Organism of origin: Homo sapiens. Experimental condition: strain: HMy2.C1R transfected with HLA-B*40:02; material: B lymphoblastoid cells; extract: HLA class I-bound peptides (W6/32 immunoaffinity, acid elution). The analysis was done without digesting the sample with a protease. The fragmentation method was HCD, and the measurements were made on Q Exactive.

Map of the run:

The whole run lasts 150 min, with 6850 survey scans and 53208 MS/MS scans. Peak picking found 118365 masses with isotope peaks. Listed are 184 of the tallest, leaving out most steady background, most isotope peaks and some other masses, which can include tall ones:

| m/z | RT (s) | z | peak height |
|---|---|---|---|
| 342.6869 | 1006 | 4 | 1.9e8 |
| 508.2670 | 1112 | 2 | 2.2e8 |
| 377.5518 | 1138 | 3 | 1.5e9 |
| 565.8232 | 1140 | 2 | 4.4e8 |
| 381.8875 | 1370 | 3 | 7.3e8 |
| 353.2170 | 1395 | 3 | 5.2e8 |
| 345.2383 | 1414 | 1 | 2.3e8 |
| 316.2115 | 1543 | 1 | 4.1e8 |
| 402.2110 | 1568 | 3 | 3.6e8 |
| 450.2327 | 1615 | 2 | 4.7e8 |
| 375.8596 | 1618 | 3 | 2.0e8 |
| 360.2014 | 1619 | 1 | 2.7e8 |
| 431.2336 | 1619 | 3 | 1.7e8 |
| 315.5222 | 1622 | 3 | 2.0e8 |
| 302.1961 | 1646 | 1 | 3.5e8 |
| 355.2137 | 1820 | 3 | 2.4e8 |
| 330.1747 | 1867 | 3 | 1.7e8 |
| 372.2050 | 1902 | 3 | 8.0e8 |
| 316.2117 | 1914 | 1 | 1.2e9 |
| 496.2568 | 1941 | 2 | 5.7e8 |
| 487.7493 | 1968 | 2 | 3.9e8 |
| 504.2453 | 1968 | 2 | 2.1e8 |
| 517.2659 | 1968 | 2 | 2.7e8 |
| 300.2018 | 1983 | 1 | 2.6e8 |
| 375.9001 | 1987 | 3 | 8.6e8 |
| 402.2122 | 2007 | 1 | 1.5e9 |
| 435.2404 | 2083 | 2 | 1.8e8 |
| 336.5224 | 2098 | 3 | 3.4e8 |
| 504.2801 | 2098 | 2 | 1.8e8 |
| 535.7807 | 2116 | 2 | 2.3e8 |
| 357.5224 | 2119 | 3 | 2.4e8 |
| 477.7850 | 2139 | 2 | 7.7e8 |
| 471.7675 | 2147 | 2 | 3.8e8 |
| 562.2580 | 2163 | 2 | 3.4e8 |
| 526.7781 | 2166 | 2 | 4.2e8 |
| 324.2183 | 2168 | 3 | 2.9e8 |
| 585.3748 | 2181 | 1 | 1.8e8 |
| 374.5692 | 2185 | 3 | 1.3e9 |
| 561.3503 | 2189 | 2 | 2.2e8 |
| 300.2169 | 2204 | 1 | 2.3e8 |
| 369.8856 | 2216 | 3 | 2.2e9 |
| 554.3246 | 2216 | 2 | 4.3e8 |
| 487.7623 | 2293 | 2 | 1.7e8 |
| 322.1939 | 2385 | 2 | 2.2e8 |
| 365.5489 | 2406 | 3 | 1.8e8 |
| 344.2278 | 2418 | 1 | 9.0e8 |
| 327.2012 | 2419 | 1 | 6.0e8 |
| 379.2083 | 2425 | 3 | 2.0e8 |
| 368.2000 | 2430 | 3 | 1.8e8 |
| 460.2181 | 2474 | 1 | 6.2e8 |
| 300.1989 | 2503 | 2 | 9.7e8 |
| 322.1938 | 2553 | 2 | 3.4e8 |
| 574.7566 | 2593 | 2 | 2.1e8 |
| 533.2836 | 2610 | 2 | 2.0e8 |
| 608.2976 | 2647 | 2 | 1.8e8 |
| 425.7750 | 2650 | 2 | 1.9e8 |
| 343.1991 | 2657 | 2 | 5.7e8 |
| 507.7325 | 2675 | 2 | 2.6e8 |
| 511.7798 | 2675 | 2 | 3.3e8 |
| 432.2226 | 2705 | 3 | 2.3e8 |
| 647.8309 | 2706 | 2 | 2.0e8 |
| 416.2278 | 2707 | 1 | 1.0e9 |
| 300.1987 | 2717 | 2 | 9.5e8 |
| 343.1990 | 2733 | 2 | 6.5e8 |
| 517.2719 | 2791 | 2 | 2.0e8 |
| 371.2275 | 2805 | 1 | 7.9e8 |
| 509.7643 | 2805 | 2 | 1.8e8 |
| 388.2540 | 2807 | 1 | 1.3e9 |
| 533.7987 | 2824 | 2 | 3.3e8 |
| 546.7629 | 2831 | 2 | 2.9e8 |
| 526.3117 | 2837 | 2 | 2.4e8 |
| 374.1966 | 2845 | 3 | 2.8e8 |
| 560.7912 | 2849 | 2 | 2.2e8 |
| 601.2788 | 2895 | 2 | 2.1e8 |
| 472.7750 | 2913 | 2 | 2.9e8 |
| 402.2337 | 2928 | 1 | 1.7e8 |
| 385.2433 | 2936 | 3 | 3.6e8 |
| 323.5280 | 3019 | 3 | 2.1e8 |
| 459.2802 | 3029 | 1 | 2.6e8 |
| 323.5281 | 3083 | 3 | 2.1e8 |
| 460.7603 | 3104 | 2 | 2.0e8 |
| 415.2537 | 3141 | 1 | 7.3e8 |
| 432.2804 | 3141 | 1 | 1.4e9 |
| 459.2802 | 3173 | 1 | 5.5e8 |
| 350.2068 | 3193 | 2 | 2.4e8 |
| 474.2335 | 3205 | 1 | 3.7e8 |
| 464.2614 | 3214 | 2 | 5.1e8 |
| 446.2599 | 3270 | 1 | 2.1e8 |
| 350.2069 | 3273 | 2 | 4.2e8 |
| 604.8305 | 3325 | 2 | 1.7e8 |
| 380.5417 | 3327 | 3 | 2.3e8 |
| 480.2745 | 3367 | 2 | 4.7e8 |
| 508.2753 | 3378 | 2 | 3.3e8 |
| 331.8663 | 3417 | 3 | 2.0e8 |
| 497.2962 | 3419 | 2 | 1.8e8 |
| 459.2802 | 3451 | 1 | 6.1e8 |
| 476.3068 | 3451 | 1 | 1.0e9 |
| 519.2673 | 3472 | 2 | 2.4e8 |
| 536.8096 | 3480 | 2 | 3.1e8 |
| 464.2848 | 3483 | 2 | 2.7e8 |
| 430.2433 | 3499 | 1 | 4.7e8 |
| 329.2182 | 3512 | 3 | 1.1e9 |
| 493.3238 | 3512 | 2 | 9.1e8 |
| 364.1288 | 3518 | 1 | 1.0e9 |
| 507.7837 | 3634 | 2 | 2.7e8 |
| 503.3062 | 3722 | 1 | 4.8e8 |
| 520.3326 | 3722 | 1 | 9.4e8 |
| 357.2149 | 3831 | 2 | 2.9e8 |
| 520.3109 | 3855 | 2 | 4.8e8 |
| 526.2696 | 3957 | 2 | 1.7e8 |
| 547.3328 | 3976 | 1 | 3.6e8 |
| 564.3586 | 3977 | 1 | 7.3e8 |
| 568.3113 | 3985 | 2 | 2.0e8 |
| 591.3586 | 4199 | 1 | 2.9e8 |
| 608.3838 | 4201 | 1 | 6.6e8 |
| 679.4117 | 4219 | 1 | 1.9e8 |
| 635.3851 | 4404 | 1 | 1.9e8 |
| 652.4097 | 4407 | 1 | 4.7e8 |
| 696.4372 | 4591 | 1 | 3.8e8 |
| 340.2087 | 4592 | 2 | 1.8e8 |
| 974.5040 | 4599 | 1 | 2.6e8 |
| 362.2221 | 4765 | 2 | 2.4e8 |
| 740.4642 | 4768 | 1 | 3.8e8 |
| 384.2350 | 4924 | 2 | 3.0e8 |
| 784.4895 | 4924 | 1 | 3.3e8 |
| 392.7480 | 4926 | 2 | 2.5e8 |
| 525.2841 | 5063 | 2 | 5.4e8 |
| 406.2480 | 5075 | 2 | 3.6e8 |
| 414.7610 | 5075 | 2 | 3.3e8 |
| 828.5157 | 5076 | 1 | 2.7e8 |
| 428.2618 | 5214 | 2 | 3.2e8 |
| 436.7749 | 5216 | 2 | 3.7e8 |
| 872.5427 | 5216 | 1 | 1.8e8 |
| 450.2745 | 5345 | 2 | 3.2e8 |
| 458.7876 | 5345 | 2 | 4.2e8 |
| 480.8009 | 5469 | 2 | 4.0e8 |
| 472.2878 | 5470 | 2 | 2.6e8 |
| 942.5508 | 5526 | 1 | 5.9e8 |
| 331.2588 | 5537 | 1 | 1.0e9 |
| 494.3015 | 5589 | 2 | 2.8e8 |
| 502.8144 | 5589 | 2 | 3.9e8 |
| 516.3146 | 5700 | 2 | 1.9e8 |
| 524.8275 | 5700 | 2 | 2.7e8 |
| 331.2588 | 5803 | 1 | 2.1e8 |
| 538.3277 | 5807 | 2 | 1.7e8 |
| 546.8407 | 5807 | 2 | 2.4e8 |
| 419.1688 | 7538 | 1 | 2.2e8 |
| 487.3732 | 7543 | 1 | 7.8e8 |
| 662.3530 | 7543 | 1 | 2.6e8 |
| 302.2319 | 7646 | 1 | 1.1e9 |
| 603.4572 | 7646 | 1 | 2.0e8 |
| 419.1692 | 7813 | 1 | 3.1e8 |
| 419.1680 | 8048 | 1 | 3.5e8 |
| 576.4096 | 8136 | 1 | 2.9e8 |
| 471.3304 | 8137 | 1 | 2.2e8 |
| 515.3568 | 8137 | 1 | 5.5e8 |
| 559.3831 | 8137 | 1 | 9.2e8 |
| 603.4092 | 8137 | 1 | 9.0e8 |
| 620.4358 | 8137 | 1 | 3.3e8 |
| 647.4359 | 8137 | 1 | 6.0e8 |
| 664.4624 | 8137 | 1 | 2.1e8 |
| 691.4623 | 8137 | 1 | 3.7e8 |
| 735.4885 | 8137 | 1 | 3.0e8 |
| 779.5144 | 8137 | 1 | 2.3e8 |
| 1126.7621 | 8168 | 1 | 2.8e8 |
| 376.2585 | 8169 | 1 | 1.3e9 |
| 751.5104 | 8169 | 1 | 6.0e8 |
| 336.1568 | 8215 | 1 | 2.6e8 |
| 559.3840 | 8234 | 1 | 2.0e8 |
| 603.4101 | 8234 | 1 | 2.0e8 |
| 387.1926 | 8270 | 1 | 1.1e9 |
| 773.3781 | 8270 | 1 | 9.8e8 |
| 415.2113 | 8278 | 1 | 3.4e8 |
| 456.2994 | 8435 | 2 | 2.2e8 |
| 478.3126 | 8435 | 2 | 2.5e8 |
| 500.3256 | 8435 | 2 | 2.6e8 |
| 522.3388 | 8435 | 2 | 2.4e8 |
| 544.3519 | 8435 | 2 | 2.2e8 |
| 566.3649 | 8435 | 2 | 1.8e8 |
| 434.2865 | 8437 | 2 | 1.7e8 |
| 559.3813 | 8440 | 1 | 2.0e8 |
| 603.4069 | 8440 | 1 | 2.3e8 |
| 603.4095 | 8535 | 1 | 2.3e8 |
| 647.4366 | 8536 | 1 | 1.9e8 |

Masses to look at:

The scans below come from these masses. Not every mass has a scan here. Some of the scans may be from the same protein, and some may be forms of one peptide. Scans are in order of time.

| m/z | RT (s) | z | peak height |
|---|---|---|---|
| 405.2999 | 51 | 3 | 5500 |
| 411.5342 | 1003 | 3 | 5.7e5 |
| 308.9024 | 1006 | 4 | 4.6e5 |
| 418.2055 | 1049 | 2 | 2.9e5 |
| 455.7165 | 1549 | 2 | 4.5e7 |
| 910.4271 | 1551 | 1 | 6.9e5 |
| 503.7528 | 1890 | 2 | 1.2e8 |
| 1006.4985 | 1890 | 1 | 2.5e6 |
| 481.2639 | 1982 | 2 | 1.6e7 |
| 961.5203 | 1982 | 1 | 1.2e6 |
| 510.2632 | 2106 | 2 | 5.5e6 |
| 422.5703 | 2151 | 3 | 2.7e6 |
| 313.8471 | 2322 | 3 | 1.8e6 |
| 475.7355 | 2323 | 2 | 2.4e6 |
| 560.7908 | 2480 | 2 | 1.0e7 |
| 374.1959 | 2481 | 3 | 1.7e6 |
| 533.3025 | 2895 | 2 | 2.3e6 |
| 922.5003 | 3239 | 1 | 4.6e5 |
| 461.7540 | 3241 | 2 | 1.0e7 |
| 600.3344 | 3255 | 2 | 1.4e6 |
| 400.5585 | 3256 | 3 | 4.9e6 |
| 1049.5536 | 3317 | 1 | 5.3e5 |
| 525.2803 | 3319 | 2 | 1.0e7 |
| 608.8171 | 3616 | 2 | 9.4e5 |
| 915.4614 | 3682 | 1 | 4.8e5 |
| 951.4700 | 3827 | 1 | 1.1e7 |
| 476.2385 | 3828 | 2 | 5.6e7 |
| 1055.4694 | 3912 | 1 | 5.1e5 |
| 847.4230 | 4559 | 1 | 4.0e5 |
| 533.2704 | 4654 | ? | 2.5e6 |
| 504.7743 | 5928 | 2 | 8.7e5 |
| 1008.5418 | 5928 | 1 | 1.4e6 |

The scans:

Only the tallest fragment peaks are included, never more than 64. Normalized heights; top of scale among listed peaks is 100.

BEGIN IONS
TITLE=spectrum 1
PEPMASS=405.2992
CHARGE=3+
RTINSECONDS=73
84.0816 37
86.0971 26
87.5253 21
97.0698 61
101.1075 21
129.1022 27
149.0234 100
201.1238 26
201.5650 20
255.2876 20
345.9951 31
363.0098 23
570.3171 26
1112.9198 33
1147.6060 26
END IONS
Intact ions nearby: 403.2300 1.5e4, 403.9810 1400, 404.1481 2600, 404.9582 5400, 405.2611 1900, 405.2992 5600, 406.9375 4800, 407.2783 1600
Rank 1: no confident match

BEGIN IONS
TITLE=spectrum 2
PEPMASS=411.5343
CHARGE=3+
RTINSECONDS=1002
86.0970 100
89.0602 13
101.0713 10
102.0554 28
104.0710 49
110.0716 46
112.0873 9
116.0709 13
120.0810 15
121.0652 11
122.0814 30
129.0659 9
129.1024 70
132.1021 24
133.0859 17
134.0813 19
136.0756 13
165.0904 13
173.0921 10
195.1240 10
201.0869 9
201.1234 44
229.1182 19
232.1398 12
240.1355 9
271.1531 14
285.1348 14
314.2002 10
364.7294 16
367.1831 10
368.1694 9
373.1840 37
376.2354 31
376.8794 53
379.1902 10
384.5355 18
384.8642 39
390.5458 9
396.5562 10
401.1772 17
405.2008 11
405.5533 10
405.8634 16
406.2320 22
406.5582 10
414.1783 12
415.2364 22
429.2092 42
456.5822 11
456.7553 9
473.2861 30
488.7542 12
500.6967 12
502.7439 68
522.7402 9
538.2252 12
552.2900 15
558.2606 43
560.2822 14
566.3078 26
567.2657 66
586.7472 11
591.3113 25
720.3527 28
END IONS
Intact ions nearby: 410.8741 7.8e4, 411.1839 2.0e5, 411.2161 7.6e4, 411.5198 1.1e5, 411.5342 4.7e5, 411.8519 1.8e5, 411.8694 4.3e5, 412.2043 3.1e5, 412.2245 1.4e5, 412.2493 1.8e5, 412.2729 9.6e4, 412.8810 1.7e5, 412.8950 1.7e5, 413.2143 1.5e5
Rank 1: VEFHEHRHAA
Confidence: 99%
Source protein: Cytotoxic granule associated RNA binding protein TIA1 (TIA1, P31483)
Ions assigned:
* 502.7439 = y8^2
* 567.2657 = y9^2
* 110.0716 = H immonium
* 201.1234 = a2
* 558.2606 = y9-18^2
* 429.2092 = y7^2
* 102.0554 = E immonium
* 720.3527 = y6
* 591.3113 = y5
* 229.1182 = b2
* 405.8634 = precursor-17^3
* 120.0810 = F immonium
* 414.1783 = internal EFH
* 112.0873 = R-17 immonium

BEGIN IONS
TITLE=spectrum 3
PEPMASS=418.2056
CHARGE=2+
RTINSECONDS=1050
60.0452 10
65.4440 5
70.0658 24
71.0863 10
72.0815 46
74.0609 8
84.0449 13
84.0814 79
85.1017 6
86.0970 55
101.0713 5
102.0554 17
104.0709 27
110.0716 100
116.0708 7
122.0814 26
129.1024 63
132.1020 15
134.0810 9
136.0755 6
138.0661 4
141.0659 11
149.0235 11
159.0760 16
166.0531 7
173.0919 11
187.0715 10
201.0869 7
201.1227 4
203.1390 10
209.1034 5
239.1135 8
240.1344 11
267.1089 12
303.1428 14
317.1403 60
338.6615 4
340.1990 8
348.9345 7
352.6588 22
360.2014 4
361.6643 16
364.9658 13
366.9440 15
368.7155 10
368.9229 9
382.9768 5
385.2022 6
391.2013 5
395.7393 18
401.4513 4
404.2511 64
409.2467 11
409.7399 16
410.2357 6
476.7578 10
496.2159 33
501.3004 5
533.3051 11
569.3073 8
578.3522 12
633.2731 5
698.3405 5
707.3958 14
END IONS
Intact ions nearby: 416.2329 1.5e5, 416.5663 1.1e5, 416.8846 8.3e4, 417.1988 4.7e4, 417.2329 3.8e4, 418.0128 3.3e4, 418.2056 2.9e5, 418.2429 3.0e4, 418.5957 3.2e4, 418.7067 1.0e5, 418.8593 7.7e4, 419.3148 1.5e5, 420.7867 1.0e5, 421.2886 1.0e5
Rank 1: HESAAHAI
Confidence: 98%
Source protein: Cytotoxic granule associated RNA binding protein TIA1 (TIA1, P31483) (or a close relative)
Ions assigned:
* 110.0716 = H immonium
* 317.1403 = b6^2
* 86.0970 = L/I immonium
* 496.2159 = b5
* 352.6588 = b7^2
* 102.0554 = E immonium
* 132.1020 = y1
* 84.0449 = E-18 immonium
* 267.1089 = b2
* 60.0452 = S immonium
* 203.1390 = y2
* 239.1135 = a2
* 569.3073 = y6
* 340.1990 = y3
* 698.3405 = y7
* 633.2731 = b6

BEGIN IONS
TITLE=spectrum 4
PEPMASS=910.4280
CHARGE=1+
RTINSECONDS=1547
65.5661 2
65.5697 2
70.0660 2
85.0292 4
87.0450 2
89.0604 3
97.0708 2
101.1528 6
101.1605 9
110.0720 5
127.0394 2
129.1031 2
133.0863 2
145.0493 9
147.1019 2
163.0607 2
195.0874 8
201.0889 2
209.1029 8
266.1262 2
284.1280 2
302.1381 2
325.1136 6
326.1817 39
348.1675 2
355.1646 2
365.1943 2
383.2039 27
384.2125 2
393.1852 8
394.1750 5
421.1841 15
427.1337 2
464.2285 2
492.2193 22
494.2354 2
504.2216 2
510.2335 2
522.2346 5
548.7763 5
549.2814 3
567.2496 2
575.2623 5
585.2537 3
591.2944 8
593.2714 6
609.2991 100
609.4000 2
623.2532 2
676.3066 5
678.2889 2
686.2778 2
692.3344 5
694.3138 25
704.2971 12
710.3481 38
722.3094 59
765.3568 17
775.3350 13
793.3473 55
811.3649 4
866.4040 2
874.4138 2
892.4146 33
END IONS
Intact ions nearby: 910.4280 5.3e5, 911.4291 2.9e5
Rank 1: AETPEGHAV
Confidence: 99%
Source protein: DNA-directed RNA polymerase II subunit RPB2 (POLR2B, P30876)
Ions assigned:
* 609.2991 = y6
* 722.3094 = b7
* 793.3473 = b8
* 326.1817 = y3
* 710.3481 = y7
* 892.4146 = precursor-18
* 383.2039 = y4
* 694.3138 = a7
* 492.2193 = internal PEGHA
* 765.3568 = a8
* 421.1841 = internal PEGH
* 775.3350 = b8-18
* 704.2971 = b7-18
* 209.1029 = internal HA
* 195.0874 = internal GH
* 591.2944 = y6-18
* 110.0720 = H immonium
* 692.3344 = y7-18
* 585.2537 = b6
* 266.1262 = internal GHA
* 494.2354 = y5-18
* 201.0889 = b2
* 365.1943 = y4-18
* 70.0660 = P immonium
* 302.1381 = b3

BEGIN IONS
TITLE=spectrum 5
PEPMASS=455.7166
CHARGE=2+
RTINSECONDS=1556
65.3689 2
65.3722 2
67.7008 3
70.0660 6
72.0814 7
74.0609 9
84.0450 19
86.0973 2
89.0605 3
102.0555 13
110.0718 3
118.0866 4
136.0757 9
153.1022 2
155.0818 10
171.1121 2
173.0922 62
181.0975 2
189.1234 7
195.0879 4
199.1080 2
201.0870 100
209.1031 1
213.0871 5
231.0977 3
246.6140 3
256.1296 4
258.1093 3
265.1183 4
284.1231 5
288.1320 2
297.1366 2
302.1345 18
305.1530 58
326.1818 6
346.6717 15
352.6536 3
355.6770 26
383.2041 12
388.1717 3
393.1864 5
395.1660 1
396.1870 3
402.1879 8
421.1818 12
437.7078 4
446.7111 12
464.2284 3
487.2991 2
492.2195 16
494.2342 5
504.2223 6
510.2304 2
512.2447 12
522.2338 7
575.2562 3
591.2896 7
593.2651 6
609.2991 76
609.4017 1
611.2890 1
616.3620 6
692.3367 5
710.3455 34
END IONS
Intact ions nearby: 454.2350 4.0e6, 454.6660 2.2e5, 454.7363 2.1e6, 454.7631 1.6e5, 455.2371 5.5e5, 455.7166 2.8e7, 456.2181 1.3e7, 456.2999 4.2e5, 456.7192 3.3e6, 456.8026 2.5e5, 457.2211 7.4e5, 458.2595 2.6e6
Same neutral mass as scan 4, at another charge and at about the same time. The peaks in common include scan 4's b2, b3, y3, y4, y6 and y7.
Rank 1: AETPEGHAV
Confidence: 99%
Source protein: DNA-directed RNA polymerase II subunit RPB2 (POLR2B, P30876)
Ions assigned:
* 201.0870 = b2
* 609.2991 = y6
* 173.0922 = a2
* 305.1530 = y6^2
* 710.3455 = y7
* 355.6770 = y7^2
* 84.0450 = E-18 immonium
* 302.1345 = b3
* 492.2195 = internal PEGHA
* 346.6717 = y7-18^2
* 102.0555 = E immonium
* 383.2041 = y4
* 446.7111 = precursor-18^2
* 421.1818 = internal PEGH
* 512.2447 = y5
* 74.0609 = T immonium
* 72.0814 = V immonium
* 189.1234 = y2
* 591.2896 = y6-18
* 326.1818 = y3
* 70.0660 = P immonium
* 284.1231 = b3-18
* 213.0871 = internal ET-18
* 494.2342 = y5-18
* 692.3367 = y7-18
* 118.0866 = y1
* 195.0879 = internal GH
* 352.6536 = b7-18^2
* 388.1717 = b8-18^2
* 231.0977 = internal ET
* 110.0718 = H immonium
* 171.1121 = y2-18
* 199.1080 = internal TP
* 181.0975 = internal TP-18
* 209.1031 = internal HA
* 395.1660 = internal EGHA

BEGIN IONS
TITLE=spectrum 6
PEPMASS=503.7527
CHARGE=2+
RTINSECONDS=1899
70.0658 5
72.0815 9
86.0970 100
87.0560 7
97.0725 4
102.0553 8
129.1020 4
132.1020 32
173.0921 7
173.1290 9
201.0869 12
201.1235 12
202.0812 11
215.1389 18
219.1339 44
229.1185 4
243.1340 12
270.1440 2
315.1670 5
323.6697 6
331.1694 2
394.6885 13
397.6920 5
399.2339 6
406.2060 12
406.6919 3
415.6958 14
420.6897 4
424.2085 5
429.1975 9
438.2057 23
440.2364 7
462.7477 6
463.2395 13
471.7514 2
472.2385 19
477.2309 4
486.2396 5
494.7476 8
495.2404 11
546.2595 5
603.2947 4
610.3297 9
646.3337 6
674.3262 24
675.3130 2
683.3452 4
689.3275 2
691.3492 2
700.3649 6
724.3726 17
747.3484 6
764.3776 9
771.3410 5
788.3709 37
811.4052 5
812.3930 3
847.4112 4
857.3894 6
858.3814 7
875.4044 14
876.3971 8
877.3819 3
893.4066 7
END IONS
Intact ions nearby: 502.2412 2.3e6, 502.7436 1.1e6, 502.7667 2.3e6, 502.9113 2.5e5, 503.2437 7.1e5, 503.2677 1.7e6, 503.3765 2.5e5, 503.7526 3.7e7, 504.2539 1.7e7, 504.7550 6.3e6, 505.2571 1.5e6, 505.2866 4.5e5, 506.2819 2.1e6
Rank 1: LERM[Oxidation]GANSL
Confidence: 99%
Source protein: Heterogeneous nuclear ribonucleoprotein M (HNRNPM, P52272)
Ions assigned:
* 86.0970 = L/I immonium
* 219.1339 = y2
* 788.3709 = b7
* 132.1020 = y1
* 674.3262 = b6
* 438.2057 = b8^2
* 215.1389 = a2
* 724.3726 = b7-64
* 875.4044 = b8
* 394.6885 = b7^2
* 201.1235 = y2-18
* 243.1340 = b2
* 202.0812 = internal NS
* 495.2404 = precursor-17^2
* 429.1975 = b8-18^2
* 764.3776 = y7
* 610.3297 = b6-64
* 876.3971 = y8-17
* 102.0553 = E immonium
* 494.7476 = precursor-18^2
* 893.4066 = y8
* 858.3814 = b8-17
* 87.0560 = N immonium
* 857.3894 = b8-18
* 399.2339 = b3
* 646.3337 = a6
* 747.3484 = y7-17
* 811.4052 = b8-64
* 315.1670 = y3-18
* 771.3410 = b7-17
* 847.4112 = a8
* 603.2947 = b5
* 471.7514 = precursor-64^2

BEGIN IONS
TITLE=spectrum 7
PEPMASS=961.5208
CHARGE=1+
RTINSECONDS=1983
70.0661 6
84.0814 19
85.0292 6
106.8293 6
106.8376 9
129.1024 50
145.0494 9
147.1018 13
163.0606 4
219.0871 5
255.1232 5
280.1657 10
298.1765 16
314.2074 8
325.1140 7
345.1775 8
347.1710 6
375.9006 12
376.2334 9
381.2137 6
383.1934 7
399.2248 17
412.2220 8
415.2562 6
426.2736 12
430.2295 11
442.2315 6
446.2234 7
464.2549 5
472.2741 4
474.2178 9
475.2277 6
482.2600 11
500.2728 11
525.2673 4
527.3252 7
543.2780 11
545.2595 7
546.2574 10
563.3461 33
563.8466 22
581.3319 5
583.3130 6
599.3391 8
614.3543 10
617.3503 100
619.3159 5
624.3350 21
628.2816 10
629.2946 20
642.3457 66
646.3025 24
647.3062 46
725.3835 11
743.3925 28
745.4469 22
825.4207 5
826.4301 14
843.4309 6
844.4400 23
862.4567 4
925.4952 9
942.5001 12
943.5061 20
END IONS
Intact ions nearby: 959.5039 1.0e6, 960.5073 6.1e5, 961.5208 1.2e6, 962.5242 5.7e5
Rank 1: SEKPTVTTV
Confidence: 99%
Source protein: Serum paraoxonase/arylesterase 2 (PON2, Q15165)
Ions assigned:
* 617.3503 = y6
* 642.3457 = b6
* 743.3925 = b7
* 844.4400 = b8
* 745.4469 = y7
* 624.3350 = b6-18
* 943.5061 = precursor-18
* 84.0814 = K-17 immonium
* 399.2248 = internal PTVT
* 298.1765 = internal PTV
* 826.4301 = b8-18
* 426.2736 = internal KPTV
* 500.2728 = internal PTVTT
* 543.2780 = b5
* 725.3835 = b7-18
* 280.1657 = internal PTV-18
* 614.3543 = a6
* 599.3391 = y6-18
* 345.1775 = b3
* 442.2315 = b4
* 70.0661 = P immonium
* 525.2673 = b5-18

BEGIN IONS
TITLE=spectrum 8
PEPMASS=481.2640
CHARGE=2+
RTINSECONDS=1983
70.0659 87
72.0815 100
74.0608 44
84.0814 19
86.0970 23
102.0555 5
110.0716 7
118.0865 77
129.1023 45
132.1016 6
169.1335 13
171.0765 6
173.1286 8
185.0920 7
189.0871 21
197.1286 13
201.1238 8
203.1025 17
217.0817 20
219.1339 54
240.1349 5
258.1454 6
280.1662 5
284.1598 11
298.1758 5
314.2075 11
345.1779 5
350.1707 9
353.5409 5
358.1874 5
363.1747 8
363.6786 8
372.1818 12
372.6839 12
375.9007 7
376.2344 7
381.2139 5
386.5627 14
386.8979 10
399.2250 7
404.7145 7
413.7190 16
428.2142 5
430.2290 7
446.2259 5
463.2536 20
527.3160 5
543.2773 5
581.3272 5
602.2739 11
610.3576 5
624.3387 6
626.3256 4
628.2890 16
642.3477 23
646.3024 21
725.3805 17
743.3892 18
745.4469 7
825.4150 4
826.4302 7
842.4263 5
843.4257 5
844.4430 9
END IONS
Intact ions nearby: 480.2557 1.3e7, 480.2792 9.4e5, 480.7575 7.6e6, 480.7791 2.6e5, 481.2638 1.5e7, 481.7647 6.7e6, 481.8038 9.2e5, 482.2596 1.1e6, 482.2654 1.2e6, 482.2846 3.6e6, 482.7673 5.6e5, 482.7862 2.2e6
The same neutral mass as scan 7, in a different charge state and at about the same time. Shared peaks include that scan's b3, b5, b6, b7, b8 and y7.
Rank 1: SEKPTVTTV
Confidence: 98%
Source protein: Serum paraoxonase/arylesterase 2 (PON2, Q15165)
Ions assigned:
* 72.0815 = V immonium
* 70.0659 = P immonium
* 118.0865 = y1
* 219.1339 = y2
* 74.0608 = T immonium
* 642.3477 = b6
* 189.0871 = a2
* 217.0817 = b2
* 84.0814 = K-17 immonium
* 743.3892 = b7
* 725.3805 = b7-18
* 203.1025 = internal TT
* 413.7190 = b8-18^2
* 844.4430 = b8
* 201.1238 = y2-18
* 185.0920 = internal TT-18
* 745.4469 = y7
* 826.4302 = b8-18
* 399.2250 = internal PTVT
* 624.3387 = b6-18
* 258.1454 = internal EK
* 543.2773 = b5
* 102.0555 = E immonium
* 298.1758 = internal PTV
* 280.1662 = internal PTV-18
* 240.1349 = internal EK-18
* 345.1779 = b3

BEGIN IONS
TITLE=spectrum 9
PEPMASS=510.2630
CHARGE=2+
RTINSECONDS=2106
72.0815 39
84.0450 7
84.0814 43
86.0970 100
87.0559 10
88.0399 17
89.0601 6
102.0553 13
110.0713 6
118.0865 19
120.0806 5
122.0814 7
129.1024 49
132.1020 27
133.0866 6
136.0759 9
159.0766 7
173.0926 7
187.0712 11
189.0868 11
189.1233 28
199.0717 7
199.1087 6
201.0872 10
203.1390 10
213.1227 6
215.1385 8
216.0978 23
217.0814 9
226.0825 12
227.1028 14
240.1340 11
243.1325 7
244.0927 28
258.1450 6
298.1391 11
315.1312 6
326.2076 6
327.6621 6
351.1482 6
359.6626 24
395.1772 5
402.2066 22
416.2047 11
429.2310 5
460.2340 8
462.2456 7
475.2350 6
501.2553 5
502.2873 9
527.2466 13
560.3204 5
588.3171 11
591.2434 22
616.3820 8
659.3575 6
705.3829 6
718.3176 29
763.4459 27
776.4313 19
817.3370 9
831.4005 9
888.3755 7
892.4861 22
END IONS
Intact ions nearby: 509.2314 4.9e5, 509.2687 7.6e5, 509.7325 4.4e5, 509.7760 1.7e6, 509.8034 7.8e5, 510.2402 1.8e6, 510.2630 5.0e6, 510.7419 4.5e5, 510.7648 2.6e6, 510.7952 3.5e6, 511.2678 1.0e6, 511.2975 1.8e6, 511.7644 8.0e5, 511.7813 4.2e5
Rank 1: NEAKQM[Oxidation]IAV
Confidence: 99%
Source protein: 45 kDa calcium-binding protein (SDF4, Q9BRK5)
Ions assigned:
* 86.0970 = L/I immonium
* 84.0814 = K-17 immonium
* 72.0815 = V immonium
* 718.3176 = b6
* 244.0927 = b2
* 189.1233 = y2
* 359.6626 = b6^2
* 216.0978 = a2
* 776.4313 = y7
* 118.0865 = y1
* 102.0553 = E immonium
* 226.0825 = b2-18
* 416.2047 = b7^2
* 201.0872 = internal EA
* 87.0559 = a1
* 831.4005 = b7
* 84.0450 = E-18 immonium
* 173.0926 = internal EA-28
* 315.1312 = b3
* 351.1482 = b6-17^2
* 475.2350 = internal AKQM[Oxidation]
* 501.2553 = precursor-18^2

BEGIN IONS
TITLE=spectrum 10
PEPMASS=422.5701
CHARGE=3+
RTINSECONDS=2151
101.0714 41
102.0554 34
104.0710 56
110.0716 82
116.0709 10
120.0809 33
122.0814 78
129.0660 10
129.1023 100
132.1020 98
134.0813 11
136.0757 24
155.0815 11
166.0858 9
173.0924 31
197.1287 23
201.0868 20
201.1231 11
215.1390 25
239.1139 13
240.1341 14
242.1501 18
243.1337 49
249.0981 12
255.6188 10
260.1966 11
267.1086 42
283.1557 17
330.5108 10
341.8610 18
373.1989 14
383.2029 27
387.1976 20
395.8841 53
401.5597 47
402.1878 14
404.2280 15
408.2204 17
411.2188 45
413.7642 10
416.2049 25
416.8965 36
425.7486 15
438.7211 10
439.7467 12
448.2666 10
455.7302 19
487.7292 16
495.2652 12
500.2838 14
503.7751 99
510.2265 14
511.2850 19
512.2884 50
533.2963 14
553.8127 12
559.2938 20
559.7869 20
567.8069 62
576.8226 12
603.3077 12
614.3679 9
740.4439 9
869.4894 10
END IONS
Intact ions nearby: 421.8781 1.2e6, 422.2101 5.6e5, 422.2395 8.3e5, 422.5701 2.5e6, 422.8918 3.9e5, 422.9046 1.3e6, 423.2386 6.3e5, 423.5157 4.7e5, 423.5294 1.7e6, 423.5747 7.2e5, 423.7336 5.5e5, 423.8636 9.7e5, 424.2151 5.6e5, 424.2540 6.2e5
Rank 1: HEKDVRIQQL
Confidence: 99%
Source protein: Retinitis pigmentosa 9 protein (RP9, Q8TA86)
Ions assigned:
* 503.7751 = b8^2
* 132.1020 = y1
* 110.0716 = H immonium
* 567.8069 = b9^2
* 243.1337 = y2-17
* 267.1086 = b2
* 101.0714 = Q immonium
* 416.8965 = precursor-17^3
* 102.0554 = E immonium
* 383.2029 = b6^2
* 559.2938 = b9-17^2
* 242.1501 = y2-18
* 510.2265 = b4
* 239.1139 = a2
* 495.2652 = b8-17^2
* 249.0981 = b2-18
* 439.7467 = b7^2
* 255.6188 = b4^2

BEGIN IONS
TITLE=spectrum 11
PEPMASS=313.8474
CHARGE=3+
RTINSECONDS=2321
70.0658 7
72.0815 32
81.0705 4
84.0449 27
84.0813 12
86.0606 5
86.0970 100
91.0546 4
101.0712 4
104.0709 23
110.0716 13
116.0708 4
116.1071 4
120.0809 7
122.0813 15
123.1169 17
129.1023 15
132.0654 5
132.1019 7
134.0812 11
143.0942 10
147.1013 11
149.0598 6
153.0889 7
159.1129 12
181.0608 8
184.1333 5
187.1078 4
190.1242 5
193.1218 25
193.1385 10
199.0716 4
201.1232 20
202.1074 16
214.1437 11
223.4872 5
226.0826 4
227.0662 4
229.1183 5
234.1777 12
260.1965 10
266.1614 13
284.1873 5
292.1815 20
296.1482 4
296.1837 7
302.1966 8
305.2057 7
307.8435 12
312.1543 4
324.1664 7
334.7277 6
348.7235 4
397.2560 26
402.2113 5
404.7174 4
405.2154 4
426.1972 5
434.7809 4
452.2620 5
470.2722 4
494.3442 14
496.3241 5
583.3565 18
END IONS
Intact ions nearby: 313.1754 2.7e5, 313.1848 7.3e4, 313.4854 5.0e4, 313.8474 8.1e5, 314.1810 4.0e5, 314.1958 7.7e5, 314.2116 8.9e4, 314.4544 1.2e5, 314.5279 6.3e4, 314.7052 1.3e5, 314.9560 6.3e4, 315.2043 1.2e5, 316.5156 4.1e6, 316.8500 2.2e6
Rank 1: QDISVHKL
Confidence: 99%
Source protein: U3 small nucleolar ribonucleoprotein protein MPP10 (MPHOSPH10, O00566)
Ions assigned:
* 86.0970 = L/I immonium
* 72.0815 = V immonium
* 84.0449 = Q-17 immonium
* 397.2560 = y3
* 292.1815 = y5^2
* 583.3565 = y5
* 110.0716 = H immonium
* 307.8435 = precursor-18^3
* 84.0813 = K-17 immonium
* 260.1965 = y2
* 324.1664 = internal SVH
* 132.1019 = y1
* 452.2620 = internal SVHK
* 426.1972 = b4-18
* 496.3241 = y4
* 101.0712 = a1
* 227.0662 = b2-17
* 348.7235 = y6^2
* 405.2154 = b7^2 M+1
* 404.7174 = b7^2
* 226.0826 = b2-18

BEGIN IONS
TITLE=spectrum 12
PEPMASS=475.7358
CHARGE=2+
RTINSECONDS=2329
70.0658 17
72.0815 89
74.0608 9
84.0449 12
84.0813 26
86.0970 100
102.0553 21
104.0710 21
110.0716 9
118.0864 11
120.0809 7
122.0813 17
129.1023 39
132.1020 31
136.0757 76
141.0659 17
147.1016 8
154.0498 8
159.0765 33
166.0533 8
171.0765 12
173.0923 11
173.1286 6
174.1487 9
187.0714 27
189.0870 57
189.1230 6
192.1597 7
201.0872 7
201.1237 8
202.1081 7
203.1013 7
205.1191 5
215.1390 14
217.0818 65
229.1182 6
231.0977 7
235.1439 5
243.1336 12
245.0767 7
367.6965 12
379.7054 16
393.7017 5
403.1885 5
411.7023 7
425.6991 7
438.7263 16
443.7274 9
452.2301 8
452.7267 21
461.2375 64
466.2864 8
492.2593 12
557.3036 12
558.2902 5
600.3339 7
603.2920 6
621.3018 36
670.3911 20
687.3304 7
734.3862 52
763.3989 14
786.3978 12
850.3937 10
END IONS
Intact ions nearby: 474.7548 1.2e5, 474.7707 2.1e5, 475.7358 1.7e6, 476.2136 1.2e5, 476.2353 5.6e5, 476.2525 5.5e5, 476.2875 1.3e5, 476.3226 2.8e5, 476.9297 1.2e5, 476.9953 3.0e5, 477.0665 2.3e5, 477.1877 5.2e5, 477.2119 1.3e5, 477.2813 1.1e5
Rank 1: SEIERM[Oxidation]GL
Confidence: 99%
Source protein: Heterogeneous nuclear ribonucleoprotein M (HNRNPM, P52272)
Ions assigned:
* 86.0970 = L/I immonium
* 217.0818 = b2
* 189.0870 = a2
* 734.3862 = y6
* 621.3018 = y5
* 132.1020 = y1
* 102.0553 = E immonium
* 670.3911 = y6-64
* 367.6965 = y6^2
* 84.0449 = E-18 immonium
* 557.3036 = y5-64
* 492.2593 = y4
* 603.2920 = y5-18
* 189.1230 = y2

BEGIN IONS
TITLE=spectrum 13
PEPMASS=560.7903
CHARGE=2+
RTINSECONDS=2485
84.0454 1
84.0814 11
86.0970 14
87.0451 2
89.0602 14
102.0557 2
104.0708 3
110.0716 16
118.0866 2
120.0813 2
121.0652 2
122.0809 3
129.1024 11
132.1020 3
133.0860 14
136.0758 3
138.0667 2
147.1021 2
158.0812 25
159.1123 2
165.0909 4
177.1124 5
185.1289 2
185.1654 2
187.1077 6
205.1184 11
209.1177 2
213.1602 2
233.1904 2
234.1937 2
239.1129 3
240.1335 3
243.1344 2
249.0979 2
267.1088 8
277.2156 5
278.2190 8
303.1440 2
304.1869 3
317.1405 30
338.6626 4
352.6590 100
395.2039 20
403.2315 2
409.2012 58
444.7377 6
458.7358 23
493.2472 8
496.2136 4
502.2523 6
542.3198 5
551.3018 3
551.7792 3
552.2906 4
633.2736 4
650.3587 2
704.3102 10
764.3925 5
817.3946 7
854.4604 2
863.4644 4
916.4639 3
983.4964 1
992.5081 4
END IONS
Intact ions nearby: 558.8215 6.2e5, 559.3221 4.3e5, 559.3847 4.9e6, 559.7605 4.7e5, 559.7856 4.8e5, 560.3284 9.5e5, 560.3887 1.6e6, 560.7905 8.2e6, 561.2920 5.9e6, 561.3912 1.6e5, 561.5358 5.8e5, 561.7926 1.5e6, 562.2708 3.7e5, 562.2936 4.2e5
Compared with scan 3, this peptide measures about 285.17 Da heavier. The peaks in common include scan 3's b2, b5, b6, b6^2 and b7^2.
Rank 1: HESAAHAIVSV
Confidence: 99%
Source protein: Cytotoxic granule associated RNA binding protein TIA1 (TIA1, P31483) (or a close relative)
Ions assigned:
* 352.6590 = b7^2
* 409.2012 = b8^2
* 317.1405 = b6^2
* 458.7358 = b9^2
* 110.0716 = H immonium
* 86.0970 = L/I immonium
* 205.1184 = y2
* 704.3102 = b7
* 267.1088 = b2
* 493.2472 = b10-18^2
* 817.3946 = b8
* 187.1077 = y2-18
* 502.2523 = b10^2
* 633.2736 = b6
* 496.2136 = b5
* 304.1869 = y3
* 916.4639 = b9
* 239.1129 = a2
* 118.0866 = y1
* 185.1289 = internal AI
* 102.0557 = E immonium
* 213.1602 = internal IV
* 249.0979 = b2-18
* 185.1654 = internal IV-28
* 84.0454 = E-18 immonium

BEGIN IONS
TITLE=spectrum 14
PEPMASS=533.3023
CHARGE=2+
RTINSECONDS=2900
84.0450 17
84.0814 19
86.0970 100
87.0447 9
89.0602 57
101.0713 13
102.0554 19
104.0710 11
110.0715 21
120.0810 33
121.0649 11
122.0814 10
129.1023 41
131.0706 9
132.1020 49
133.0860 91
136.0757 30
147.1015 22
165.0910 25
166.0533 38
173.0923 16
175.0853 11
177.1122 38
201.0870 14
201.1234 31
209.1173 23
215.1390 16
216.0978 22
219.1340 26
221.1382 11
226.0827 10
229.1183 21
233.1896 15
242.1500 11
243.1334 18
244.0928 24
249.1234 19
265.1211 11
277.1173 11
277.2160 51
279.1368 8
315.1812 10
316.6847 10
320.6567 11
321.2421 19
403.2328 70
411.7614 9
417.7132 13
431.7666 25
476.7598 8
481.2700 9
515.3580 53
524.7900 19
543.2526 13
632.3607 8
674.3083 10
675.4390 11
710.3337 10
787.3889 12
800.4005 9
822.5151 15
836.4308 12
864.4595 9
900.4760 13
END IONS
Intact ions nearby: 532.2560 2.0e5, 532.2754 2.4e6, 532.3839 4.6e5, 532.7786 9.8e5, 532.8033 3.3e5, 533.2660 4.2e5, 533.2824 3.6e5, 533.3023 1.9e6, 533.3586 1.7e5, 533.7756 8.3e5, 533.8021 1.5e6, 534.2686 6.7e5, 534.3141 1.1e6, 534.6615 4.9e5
Rank 1: NEFTKKVSL
Confidence: 95%
Source protein: Rho GTPase-activating protein 20 (ARHGAP20, Q9P2F6)
Ions assigned:
* 86.0970 = L/I immonium
* 132.1020 = y1
* 120.0810 = F immonium
* 201.1234 = y2-18
* 219.1340 = y2
* 244.0928 = b2
* 216.0978 = a2
* 102.0554 = E immonium
* 84.0814 = K-17 immonium
* 524.7900 = precursor-17^2
* 84.0450 = E-18 immonium
* 215.1390 = y4-17^2
* 822.5151 = y7
* 675.4390 = y6
* 226.0827 = b2-18
* 411.7614 = y7^2

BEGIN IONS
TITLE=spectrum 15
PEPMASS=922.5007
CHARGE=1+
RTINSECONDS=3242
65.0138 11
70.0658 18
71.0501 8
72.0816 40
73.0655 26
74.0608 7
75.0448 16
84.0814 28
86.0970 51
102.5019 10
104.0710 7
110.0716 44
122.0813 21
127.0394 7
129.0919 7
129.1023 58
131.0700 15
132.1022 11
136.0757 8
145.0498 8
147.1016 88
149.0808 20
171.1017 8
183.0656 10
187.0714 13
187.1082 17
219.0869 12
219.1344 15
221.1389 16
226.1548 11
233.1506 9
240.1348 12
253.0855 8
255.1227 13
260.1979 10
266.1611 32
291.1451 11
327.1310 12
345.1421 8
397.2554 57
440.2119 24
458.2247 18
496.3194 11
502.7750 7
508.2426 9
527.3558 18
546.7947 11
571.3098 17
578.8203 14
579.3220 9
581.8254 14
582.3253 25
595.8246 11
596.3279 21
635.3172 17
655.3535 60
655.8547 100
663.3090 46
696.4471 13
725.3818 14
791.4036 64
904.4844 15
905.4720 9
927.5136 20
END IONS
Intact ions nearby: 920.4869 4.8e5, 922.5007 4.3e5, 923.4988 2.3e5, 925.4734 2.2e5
Compared with scan 11, this peptide measures about 17.03 Da lighter. Shared peaks include that scan's y1, y2, y3 and y4.
Rank 1: [Gln->pyro-Glu]-QDISVHKL
Confidence: 95%
Source protein: U3 small nucleolar ribonucleoprotein protein MPP10 (MPHOSPH10, O00566)
Ions assigned:
* 791.4036 = b7
* 397.2554 = y3
* 86.0970 = L/I immonium
* 663.3090 = b6
* 110.0716 = H immonium
* 72.0816 = V immonium
* 84.0814 = K-17 immonium
* 635.3172 = a6
* 904.4844 = precursor-18
* 696.4471 = y6
* 132.1022 = y1
* 496.3194 = y4
* 260.1979 = y2
* 905.4720 = precursor-17
* 508.2426 = b5-18

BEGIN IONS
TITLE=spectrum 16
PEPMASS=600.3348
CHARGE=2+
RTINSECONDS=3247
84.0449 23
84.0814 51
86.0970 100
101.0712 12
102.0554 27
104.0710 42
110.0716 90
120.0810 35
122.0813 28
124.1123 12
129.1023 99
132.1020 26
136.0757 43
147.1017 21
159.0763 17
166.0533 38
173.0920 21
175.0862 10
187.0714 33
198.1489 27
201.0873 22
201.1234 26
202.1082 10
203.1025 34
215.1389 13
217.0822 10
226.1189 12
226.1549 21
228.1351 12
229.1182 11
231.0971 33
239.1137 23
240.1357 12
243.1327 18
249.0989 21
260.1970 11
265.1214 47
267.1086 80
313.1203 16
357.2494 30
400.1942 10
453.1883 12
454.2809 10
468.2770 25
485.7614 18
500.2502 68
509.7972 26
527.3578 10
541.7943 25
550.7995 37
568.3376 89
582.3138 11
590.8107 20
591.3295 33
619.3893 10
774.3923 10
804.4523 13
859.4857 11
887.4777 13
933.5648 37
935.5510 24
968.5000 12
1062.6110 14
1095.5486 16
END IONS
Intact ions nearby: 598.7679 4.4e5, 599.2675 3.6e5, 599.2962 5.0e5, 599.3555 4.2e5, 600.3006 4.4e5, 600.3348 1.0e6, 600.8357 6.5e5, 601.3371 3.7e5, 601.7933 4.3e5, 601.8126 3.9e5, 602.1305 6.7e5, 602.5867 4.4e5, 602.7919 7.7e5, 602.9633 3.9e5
Rank 1: HEWKKLIM[Oxidation]V
Confidence: 99%
Source protein: Ribonuclease T2 (RNASET2, O00584)
Ions assigned:
* 86.0970 = L/I immonium
* 110.0716 = H immonium
* 568.3376 = precursor-64^2
* 267.1086 = b2
* 84.0814 = K-17 immonium
* 265.1214 = y2
* 933.5648 = y7
* 591.3295 = precursor-18^2
* 102.0554 = E immonium
* 201.1234 = y2-64
* 541.7943 = b8^2
* 468.2770 = b7^2
* 935.5510 = b7
* 239.1137 = a2
* 84.0449 = E-18 immonium
* 249.0989 = b2-18
* 1062.6110 = y8
* 804.4523 = b6-18
* 453.1883 = b3
* 619.3893 = y5

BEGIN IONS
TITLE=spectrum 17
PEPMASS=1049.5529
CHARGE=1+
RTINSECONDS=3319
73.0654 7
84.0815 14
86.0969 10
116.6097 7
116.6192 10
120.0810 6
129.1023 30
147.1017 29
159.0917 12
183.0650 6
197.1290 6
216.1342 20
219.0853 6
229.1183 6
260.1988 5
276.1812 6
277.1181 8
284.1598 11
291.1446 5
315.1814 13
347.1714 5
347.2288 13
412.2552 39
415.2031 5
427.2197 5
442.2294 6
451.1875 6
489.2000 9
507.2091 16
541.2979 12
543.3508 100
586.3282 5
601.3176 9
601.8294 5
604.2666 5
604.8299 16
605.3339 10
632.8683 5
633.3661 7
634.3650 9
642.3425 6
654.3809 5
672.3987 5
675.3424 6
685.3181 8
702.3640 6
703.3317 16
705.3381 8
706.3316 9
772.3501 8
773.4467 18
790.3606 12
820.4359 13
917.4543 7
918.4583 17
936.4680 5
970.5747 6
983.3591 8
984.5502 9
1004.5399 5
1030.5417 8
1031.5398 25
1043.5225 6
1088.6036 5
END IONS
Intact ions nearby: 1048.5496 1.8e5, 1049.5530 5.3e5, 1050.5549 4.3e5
Rank 1: FETEPVSKL
Confidence: 99%
Source protein: CD2-associated protein (CD2AP, Q9Y5K6)
Ions assigned:
* 543.3508 = y5
* 412.2552 = internal PVSK
* 1031.5398 = precursor-18
* 773.4467 = y7
* 918.4583 = b8
* 703.3317 = b6
* 507.2091 = b4
* 84.0815 = K-17 immonium
* 347.2288 = y3
* 790.3606 = b7
* 284.1598 = internal PVS
* 86.0969 = L/I immonium
* 489.2000 = b4-18
* 277.1181 = b2
* 685.3181 = b6-18
* 772.3501 = b7-18
* 120.0810 = F immonium
* 427.2197 = internal TEPV
* 260.1988 = y2
* 654.3809 = y6-18
* 672.3987 = y6
* 604.2666 = b5

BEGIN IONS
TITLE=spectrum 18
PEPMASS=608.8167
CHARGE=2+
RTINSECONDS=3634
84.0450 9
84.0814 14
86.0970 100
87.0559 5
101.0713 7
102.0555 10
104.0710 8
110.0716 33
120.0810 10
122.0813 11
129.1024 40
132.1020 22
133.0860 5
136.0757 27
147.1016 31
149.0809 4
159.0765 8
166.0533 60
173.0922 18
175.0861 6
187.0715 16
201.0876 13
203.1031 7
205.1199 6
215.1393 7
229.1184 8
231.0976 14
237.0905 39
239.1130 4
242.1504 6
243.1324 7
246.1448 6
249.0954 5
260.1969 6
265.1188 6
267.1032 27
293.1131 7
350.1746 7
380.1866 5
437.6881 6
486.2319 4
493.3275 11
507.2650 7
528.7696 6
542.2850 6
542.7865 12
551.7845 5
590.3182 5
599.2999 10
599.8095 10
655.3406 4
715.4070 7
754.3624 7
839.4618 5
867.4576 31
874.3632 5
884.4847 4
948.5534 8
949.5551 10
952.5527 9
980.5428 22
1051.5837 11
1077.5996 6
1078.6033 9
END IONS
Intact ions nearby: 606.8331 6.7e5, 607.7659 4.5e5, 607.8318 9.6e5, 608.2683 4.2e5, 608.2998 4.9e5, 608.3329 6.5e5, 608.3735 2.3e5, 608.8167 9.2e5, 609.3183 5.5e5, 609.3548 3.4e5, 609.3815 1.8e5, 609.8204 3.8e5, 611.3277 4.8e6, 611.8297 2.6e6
Rank 1: EEREPLIIAM[Oxidation]
Confidence: 90%
Source protein: Importin-8 (IPO8, O15397)
Ions assigned:
* 86.0970 = L/I immonium
* 166.0533 = y1
* 237.0905 = y2
* 867.4576 = b7
* 980.5428 = b8
* 173.0922 = y2-64
* 231.0976 = a2
* 1051.5837 = b9
* 102.0555 = a1
* 599.8095 = precursor-18^2
* 84.0450 = E-18 immonium
* 952.5527 = a8
* 350.1746 = y3
* 839.4618 = a7

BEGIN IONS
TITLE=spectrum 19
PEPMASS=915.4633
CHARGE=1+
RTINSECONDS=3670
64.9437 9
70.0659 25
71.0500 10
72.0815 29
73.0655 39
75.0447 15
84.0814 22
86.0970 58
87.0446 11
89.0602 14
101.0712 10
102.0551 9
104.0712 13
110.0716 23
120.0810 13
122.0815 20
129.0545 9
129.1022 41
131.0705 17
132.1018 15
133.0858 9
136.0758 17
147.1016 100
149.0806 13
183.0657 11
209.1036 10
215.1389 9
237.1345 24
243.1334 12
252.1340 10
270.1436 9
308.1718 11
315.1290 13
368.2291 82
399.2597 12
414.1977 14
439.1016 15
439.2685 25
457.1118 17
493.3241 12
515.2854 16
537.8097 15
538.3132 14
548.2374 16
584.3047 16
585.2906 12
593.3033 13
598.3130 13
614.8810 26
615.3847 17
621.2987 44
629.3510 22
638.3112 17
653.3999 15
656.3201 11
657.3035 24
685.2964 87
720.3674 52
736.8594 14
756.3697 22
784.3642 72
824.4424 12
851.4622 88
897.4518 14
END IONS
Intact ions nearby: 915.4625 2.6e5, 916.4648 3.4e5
Rank 1: M[Oxidation]DTLAHVL
Confidence: 99%
Source protein: DNA-directed RNA polymerase II subunit RPB2 (POLR2B, P30876)
Ions assigned:
* 851.4622 = precursor-64
* 685.2964 = b6
* 368.2291 = y3
* 784.3642 = b7
* 86.0970 = L/I immonium
* 720.3674 = b7-64
* 621.2987 = b6-64
* 72.0815 = V immonium
* 439.2685 = y4
* 657.3035 = a6
* 110.0716 = H immonium
* 756.3697 = a7
* 548.2374 = b5
* 653.3999 = y6
* 132.1018 = y1
* 897.4518 = precursor-18
* 308.1718 = internal AHV

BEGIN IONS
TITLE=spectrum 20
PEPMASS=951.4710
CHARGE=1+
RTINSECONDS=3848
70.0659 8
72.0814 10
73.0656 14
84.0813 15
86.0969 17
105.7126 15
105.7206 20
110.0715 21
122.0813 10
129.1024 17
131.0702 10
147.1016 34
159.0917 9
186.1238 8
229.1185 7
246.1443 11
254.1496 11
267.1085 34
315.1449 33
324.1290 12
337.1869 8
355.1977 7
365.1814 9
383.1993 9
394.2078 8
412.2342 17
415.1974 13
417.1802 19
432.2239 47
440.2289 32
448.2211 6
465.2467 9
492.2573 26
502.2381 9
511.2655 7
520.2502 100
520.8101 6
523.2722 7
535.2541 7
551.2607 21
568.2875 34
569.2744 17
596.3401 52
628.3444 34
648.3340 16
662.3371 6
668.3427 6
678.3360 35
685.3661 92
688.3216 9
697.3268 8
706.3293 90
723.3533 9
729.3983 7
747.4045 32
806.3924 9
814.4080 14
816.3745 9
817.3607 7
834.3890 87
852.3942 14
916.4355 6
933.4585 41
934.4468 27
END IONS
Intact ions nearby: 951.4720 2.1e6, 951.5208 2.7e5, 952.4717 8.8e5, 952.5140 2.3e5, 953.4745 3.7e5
Rank 1: HEGPVWQV
Confidence: 99%
Source protein: Protein SEC13 homolog (SEC13, P55735)
Ions assigned:
* 520.2502 = b5
* 685.3661 = y6
* 706.3293 = b6
* 834.3890 = b7
* 432.2239 = y3
* 933.4585 = precursor-18
* 678.3360 = a6
* 267.1085 = b2
* 628.3444 = y5
* 315.1449 = internal WQ
* 440.2289 = internal GPVW
* 934.4468 = precursor-17
* 492.2573 = a5
* 110.0715 = H immonium
* 814.4080 = y7
* 324.1290 = b3
* 254.1496 = internal GPV
* 246.1443 = y2
* 72.0814 = V immonium
* 816.3745 = b7-18
* 159.0917 = W immonium
* 688.3216 = b6-18
* 806.3924 = a7
* 502.2381 = b5-18
* 70.0659 = P immonium
* 511.2655 = internal PVWQ
* 817.3607 = b7-17
* 668.3427 = y6-17

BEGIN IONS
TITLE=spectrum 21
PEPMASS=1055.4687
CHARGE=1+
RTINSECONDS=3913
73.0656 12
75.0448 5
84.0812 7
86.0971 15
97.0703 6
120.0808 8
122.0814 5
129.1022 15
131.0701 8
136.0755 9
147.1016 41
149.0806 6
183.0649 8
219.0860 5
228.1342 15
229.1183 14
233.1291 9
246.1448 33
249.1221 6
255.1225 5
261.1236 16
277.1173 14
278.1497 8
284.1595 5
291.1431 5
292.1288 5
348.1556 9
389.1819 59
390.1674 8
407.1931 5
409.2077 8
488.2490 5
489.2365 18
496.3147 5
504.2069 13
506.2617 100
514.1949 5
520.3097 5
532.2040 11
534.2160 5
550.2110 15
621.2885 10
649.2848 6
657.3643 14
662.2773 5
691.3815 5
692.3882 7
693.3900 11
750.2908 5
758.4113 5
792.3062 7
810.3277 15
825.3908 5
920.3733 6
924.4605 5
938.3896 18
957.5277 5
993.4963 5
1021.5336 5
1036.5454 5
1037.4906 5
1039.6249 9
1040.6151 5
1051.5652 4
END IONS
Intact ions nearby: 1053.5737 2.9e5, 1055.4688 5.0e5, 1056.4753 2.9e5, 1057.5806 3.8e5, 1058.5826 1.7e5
Rank 1: FEASDPYQV
Confidence: 99%
Source protein: DNA-directed RNA polymerase II subunit RPB2 (POLR2B, P30876)
Ions assigned:
* 506.2617 = y4
* 389.1819 = internal PYQ
* 246.1448 = y2
* 938.3896 = b8
* 489.2365 = y4-17
* 810.3277 = b7
* 228.1342 = y2-18
* 550.2110 = b5
* 277.1173 = b2
* 504.2069 = internal DPYQ
* 532.2040 = b5-18
* 621.2885 = y5
* 136.0755 = Y immonium
* 348.1556 = b3
* 120.0808 = F immonium
* 409.2077 = y3
* 920.3733 = b8-18
* 249.1221 = a2
* 488.2490 = y4-18

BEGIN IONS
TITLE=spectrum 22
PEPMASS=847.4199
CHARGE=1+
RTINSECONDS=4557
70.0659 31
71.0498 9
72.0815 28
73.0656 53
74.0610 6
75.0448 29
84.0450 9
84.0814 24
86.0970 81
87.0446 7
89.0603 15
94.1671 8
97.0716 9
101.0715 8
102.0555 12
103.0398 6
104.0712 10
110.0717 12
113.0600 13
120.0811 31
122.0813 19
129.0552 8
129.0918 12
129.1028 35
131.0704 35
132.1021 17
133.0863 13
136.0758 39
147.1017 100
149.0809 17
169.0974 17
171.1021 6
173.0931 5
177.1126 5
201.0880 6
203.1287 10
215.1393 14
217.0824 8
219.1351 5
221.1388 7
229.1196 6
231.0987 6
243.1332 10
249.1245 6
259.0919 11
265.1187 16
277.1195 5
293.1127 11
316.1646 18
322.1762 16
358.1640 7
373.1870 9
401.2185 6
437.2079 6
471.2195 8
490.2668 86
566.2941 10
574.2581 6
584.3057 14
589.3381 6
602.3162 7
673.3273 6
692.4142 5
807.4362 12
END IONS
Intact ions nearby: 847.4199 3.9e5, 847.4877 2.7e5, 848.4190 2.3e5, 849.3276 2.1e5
Rank 1: EEVPAFGV
Confidence: 99%
Source protein: ATP-dependent RNA helicase A (DHX9, Q08211)
Ions assigned:
* 490.2668 = y5
* 120.0811 = F immonium
* 70.0659 = P immonium
* 72.0815 = V immonium
* 316.1646 = internal PAF
* 322.1762 = y3
* 102.0555 = a1
* 259.0919 = b2
* 84.0450 = E-18 immonium
* 373.1870 = internal PAFG
* 358.1640 = b3
* 589.3381 = y6
* 437.2079 = b4-18
* 673.3273 = b6
* 231.0987 = a2

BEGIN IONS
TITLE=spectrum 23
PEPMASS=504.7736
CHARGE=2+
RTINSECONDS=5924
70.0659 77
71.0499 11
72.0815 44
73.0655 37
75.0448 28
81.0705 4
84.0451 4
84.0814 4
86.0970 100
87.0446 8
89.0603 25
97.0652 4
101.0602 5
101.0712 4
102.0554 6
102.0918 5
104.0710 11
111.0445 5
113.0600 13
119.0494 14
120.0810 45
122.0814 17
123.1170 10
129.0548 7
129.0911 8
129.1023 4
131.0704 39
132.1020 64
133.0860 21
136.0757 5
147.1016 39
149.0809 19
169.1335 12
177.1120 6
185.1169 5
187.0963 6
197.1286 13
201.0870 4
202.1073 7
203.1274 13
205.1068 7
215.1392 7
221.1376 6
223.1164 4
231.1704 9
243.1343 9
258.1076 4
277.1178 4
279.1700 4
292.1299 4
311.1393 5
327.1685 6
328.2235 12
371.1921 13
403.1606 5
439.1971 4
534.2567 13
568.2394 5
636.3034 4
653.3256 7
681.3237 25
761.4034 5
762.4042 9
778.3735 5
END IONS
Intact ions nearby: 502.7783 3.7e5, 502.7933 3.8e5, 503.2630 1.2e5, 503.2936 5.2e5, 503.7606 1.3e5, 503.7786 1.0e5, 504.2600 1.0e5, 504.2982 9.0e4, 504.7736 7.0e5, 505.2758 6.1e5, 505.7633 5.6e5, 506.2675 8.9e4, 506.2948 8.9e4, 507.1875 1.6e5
Rank 1: IEQYFPVL
Confidence: 99%
Source protein: UAP56-interacting factor (FYTTD1, Q96QD9)
Ions assigned:
* 86.0970 = L/I immonium
* 70.0659 = P immonium
* 132.1020 = y1
* 120.0810 = F immonium
* 72.0815 = V immonium
* 681.3237 = b5
* 534.2567 = b4
* 197.1286 = internal PV
* 371.1921 = b3
* 169.1335 = internal PV-28
* 328.2235 = y3
* 243.1343 = b2
* 231.1704 = y2
* 215.1392 = a2
* 653.3256 = a5
* 102.0554 = E immonium
* 311.1393 = internal YF
* 778.3735 = b6
* 568.2394 = internal EQYF
* 136.0757 = Y immonium
* 101.0712 = Q immonium
* 292.1299 = internal QY
* 439.1971 = internal QYF
* 258.1076 = internal EQ
* 84.0451 = E-18 immonium

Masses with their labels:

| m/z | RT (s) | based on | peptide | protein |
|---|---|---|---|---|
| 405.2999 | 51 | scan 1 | unknown | - |
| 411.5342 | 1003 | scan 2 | VEFHEHRHAA | TIA1 |
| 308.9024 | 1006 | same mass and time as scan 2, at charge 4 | VEFHEHRHAA | TIA1 |
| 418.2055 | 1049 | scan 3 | HESAAHAI | TIA1 (or a close relative) |
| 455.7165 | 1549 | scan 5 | AETPEGHAV | POLR2B |
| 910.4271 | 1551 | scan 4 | AETPEGHAV | POLR2B |
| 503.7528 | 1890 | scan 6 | LERM[Oxidation]GANSL | HNRNPM |
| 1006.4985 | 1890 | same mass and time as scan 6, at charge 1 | LERM[Oxidation]GANSL | HNRNPM |
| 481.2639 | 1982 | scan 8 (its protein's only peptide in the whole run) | SEKPTVTTV | PON2 (rests on one peptide) |
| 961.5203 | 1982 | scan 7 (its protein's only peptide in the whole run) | SEKPTVTTV | PON2 (rests on one peptide) |
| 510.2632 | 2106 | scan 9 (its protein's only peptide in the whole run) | NEAKQM[Oxidation]IAV | SDF4 (rests on one peptide) |
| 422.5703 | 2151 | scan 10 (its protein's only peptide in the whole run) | HEKDVRIQQL | RP9 (rests on one peptide) |
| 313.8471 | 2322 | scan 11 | QDISVHKL | MPHOSPH10 |
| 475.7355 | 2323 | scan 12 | SEIERM[Oxidation]GL | HNRNPM |
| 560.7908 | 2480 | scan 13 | HESAAHAIVSV | TIA1 (or a close relative) |
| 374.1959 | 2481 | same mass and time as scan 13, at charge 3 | HESAAHAIVSV | TIA1 (or a close relative) |
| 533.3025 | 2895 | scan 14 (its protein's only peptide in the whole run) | NEFTKKVSL | ARHGAP20 (rests on one peptide) |
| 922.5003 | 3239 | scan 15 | [Gln->pyro-Glu]-QDISVHKL | MPHOSPH10 |
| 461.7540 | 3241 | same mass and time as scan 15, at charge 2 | [Gln->pyro-Glu]-QDISVHKL | MPHOSPH10 |
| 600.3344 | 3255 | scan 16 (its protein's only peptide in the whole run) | HEWKKLIM[Oxidation]V | RNASET2 (rests on one peptide) |
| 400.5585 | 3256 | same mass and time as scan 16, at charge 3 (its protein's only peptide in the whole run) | HEWKKLIM[Oxidation]V | RNASET2 (rests on one peptide) |
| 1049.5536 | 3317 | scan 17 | FETEPVSKL | CD2AP |
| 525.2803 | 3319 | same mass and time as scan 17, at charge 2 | FETEPVSKL | CD2AP |
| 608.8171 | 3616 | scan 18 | EEREPLIIAM[Oxidation] | IPO8 |
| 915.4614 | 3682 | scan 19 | M[Oxidation]DTLAHVL | POLR2B |
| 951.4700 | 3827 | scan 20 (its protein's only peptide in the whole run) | HEGPVWQV | SEC13 (rests on one peptide) |
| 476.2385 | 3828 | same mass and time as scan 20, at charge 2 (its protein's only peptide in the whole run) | HEGPVWQV | SEC13 (rests on one peptide) |
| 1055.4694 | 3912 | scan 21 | FEASDPYQV | POLR2B |
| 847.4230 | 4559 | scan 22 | EEVPAFGV | DHX9 |
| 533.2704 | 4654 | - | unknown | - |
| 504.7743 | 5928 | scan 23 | IEQYFPVL | FYTTD1 |
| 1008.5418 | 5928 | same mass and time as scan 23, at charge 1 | IEQYFPVL | FYTTD1 |

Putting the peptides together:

- Scans 2, 3 and 13: 3 peptides of Cytotoxic granule associated RNA binding protein TIA1 (TIA1, P31483). These scans cover residues 51-60 and 259-269 of its 386 residues. 2 of the peptides could also come from a close relative.
- Scans 4, 5, 19 and 21: 3 peptides of DNA-directed RNA polymerase II subunit RPB2 (POLR2B, P30876). These scans cover residues 512-520, 744-751 and 1108-1116 of its 1174 residues.
- Scans 6 and 12: 2 peptides of Heterogeneous nuclear ribonucleoprotein M (HNRNPM, P52272). These scans cover residues 432-439 and 568-576 of its 730 residues.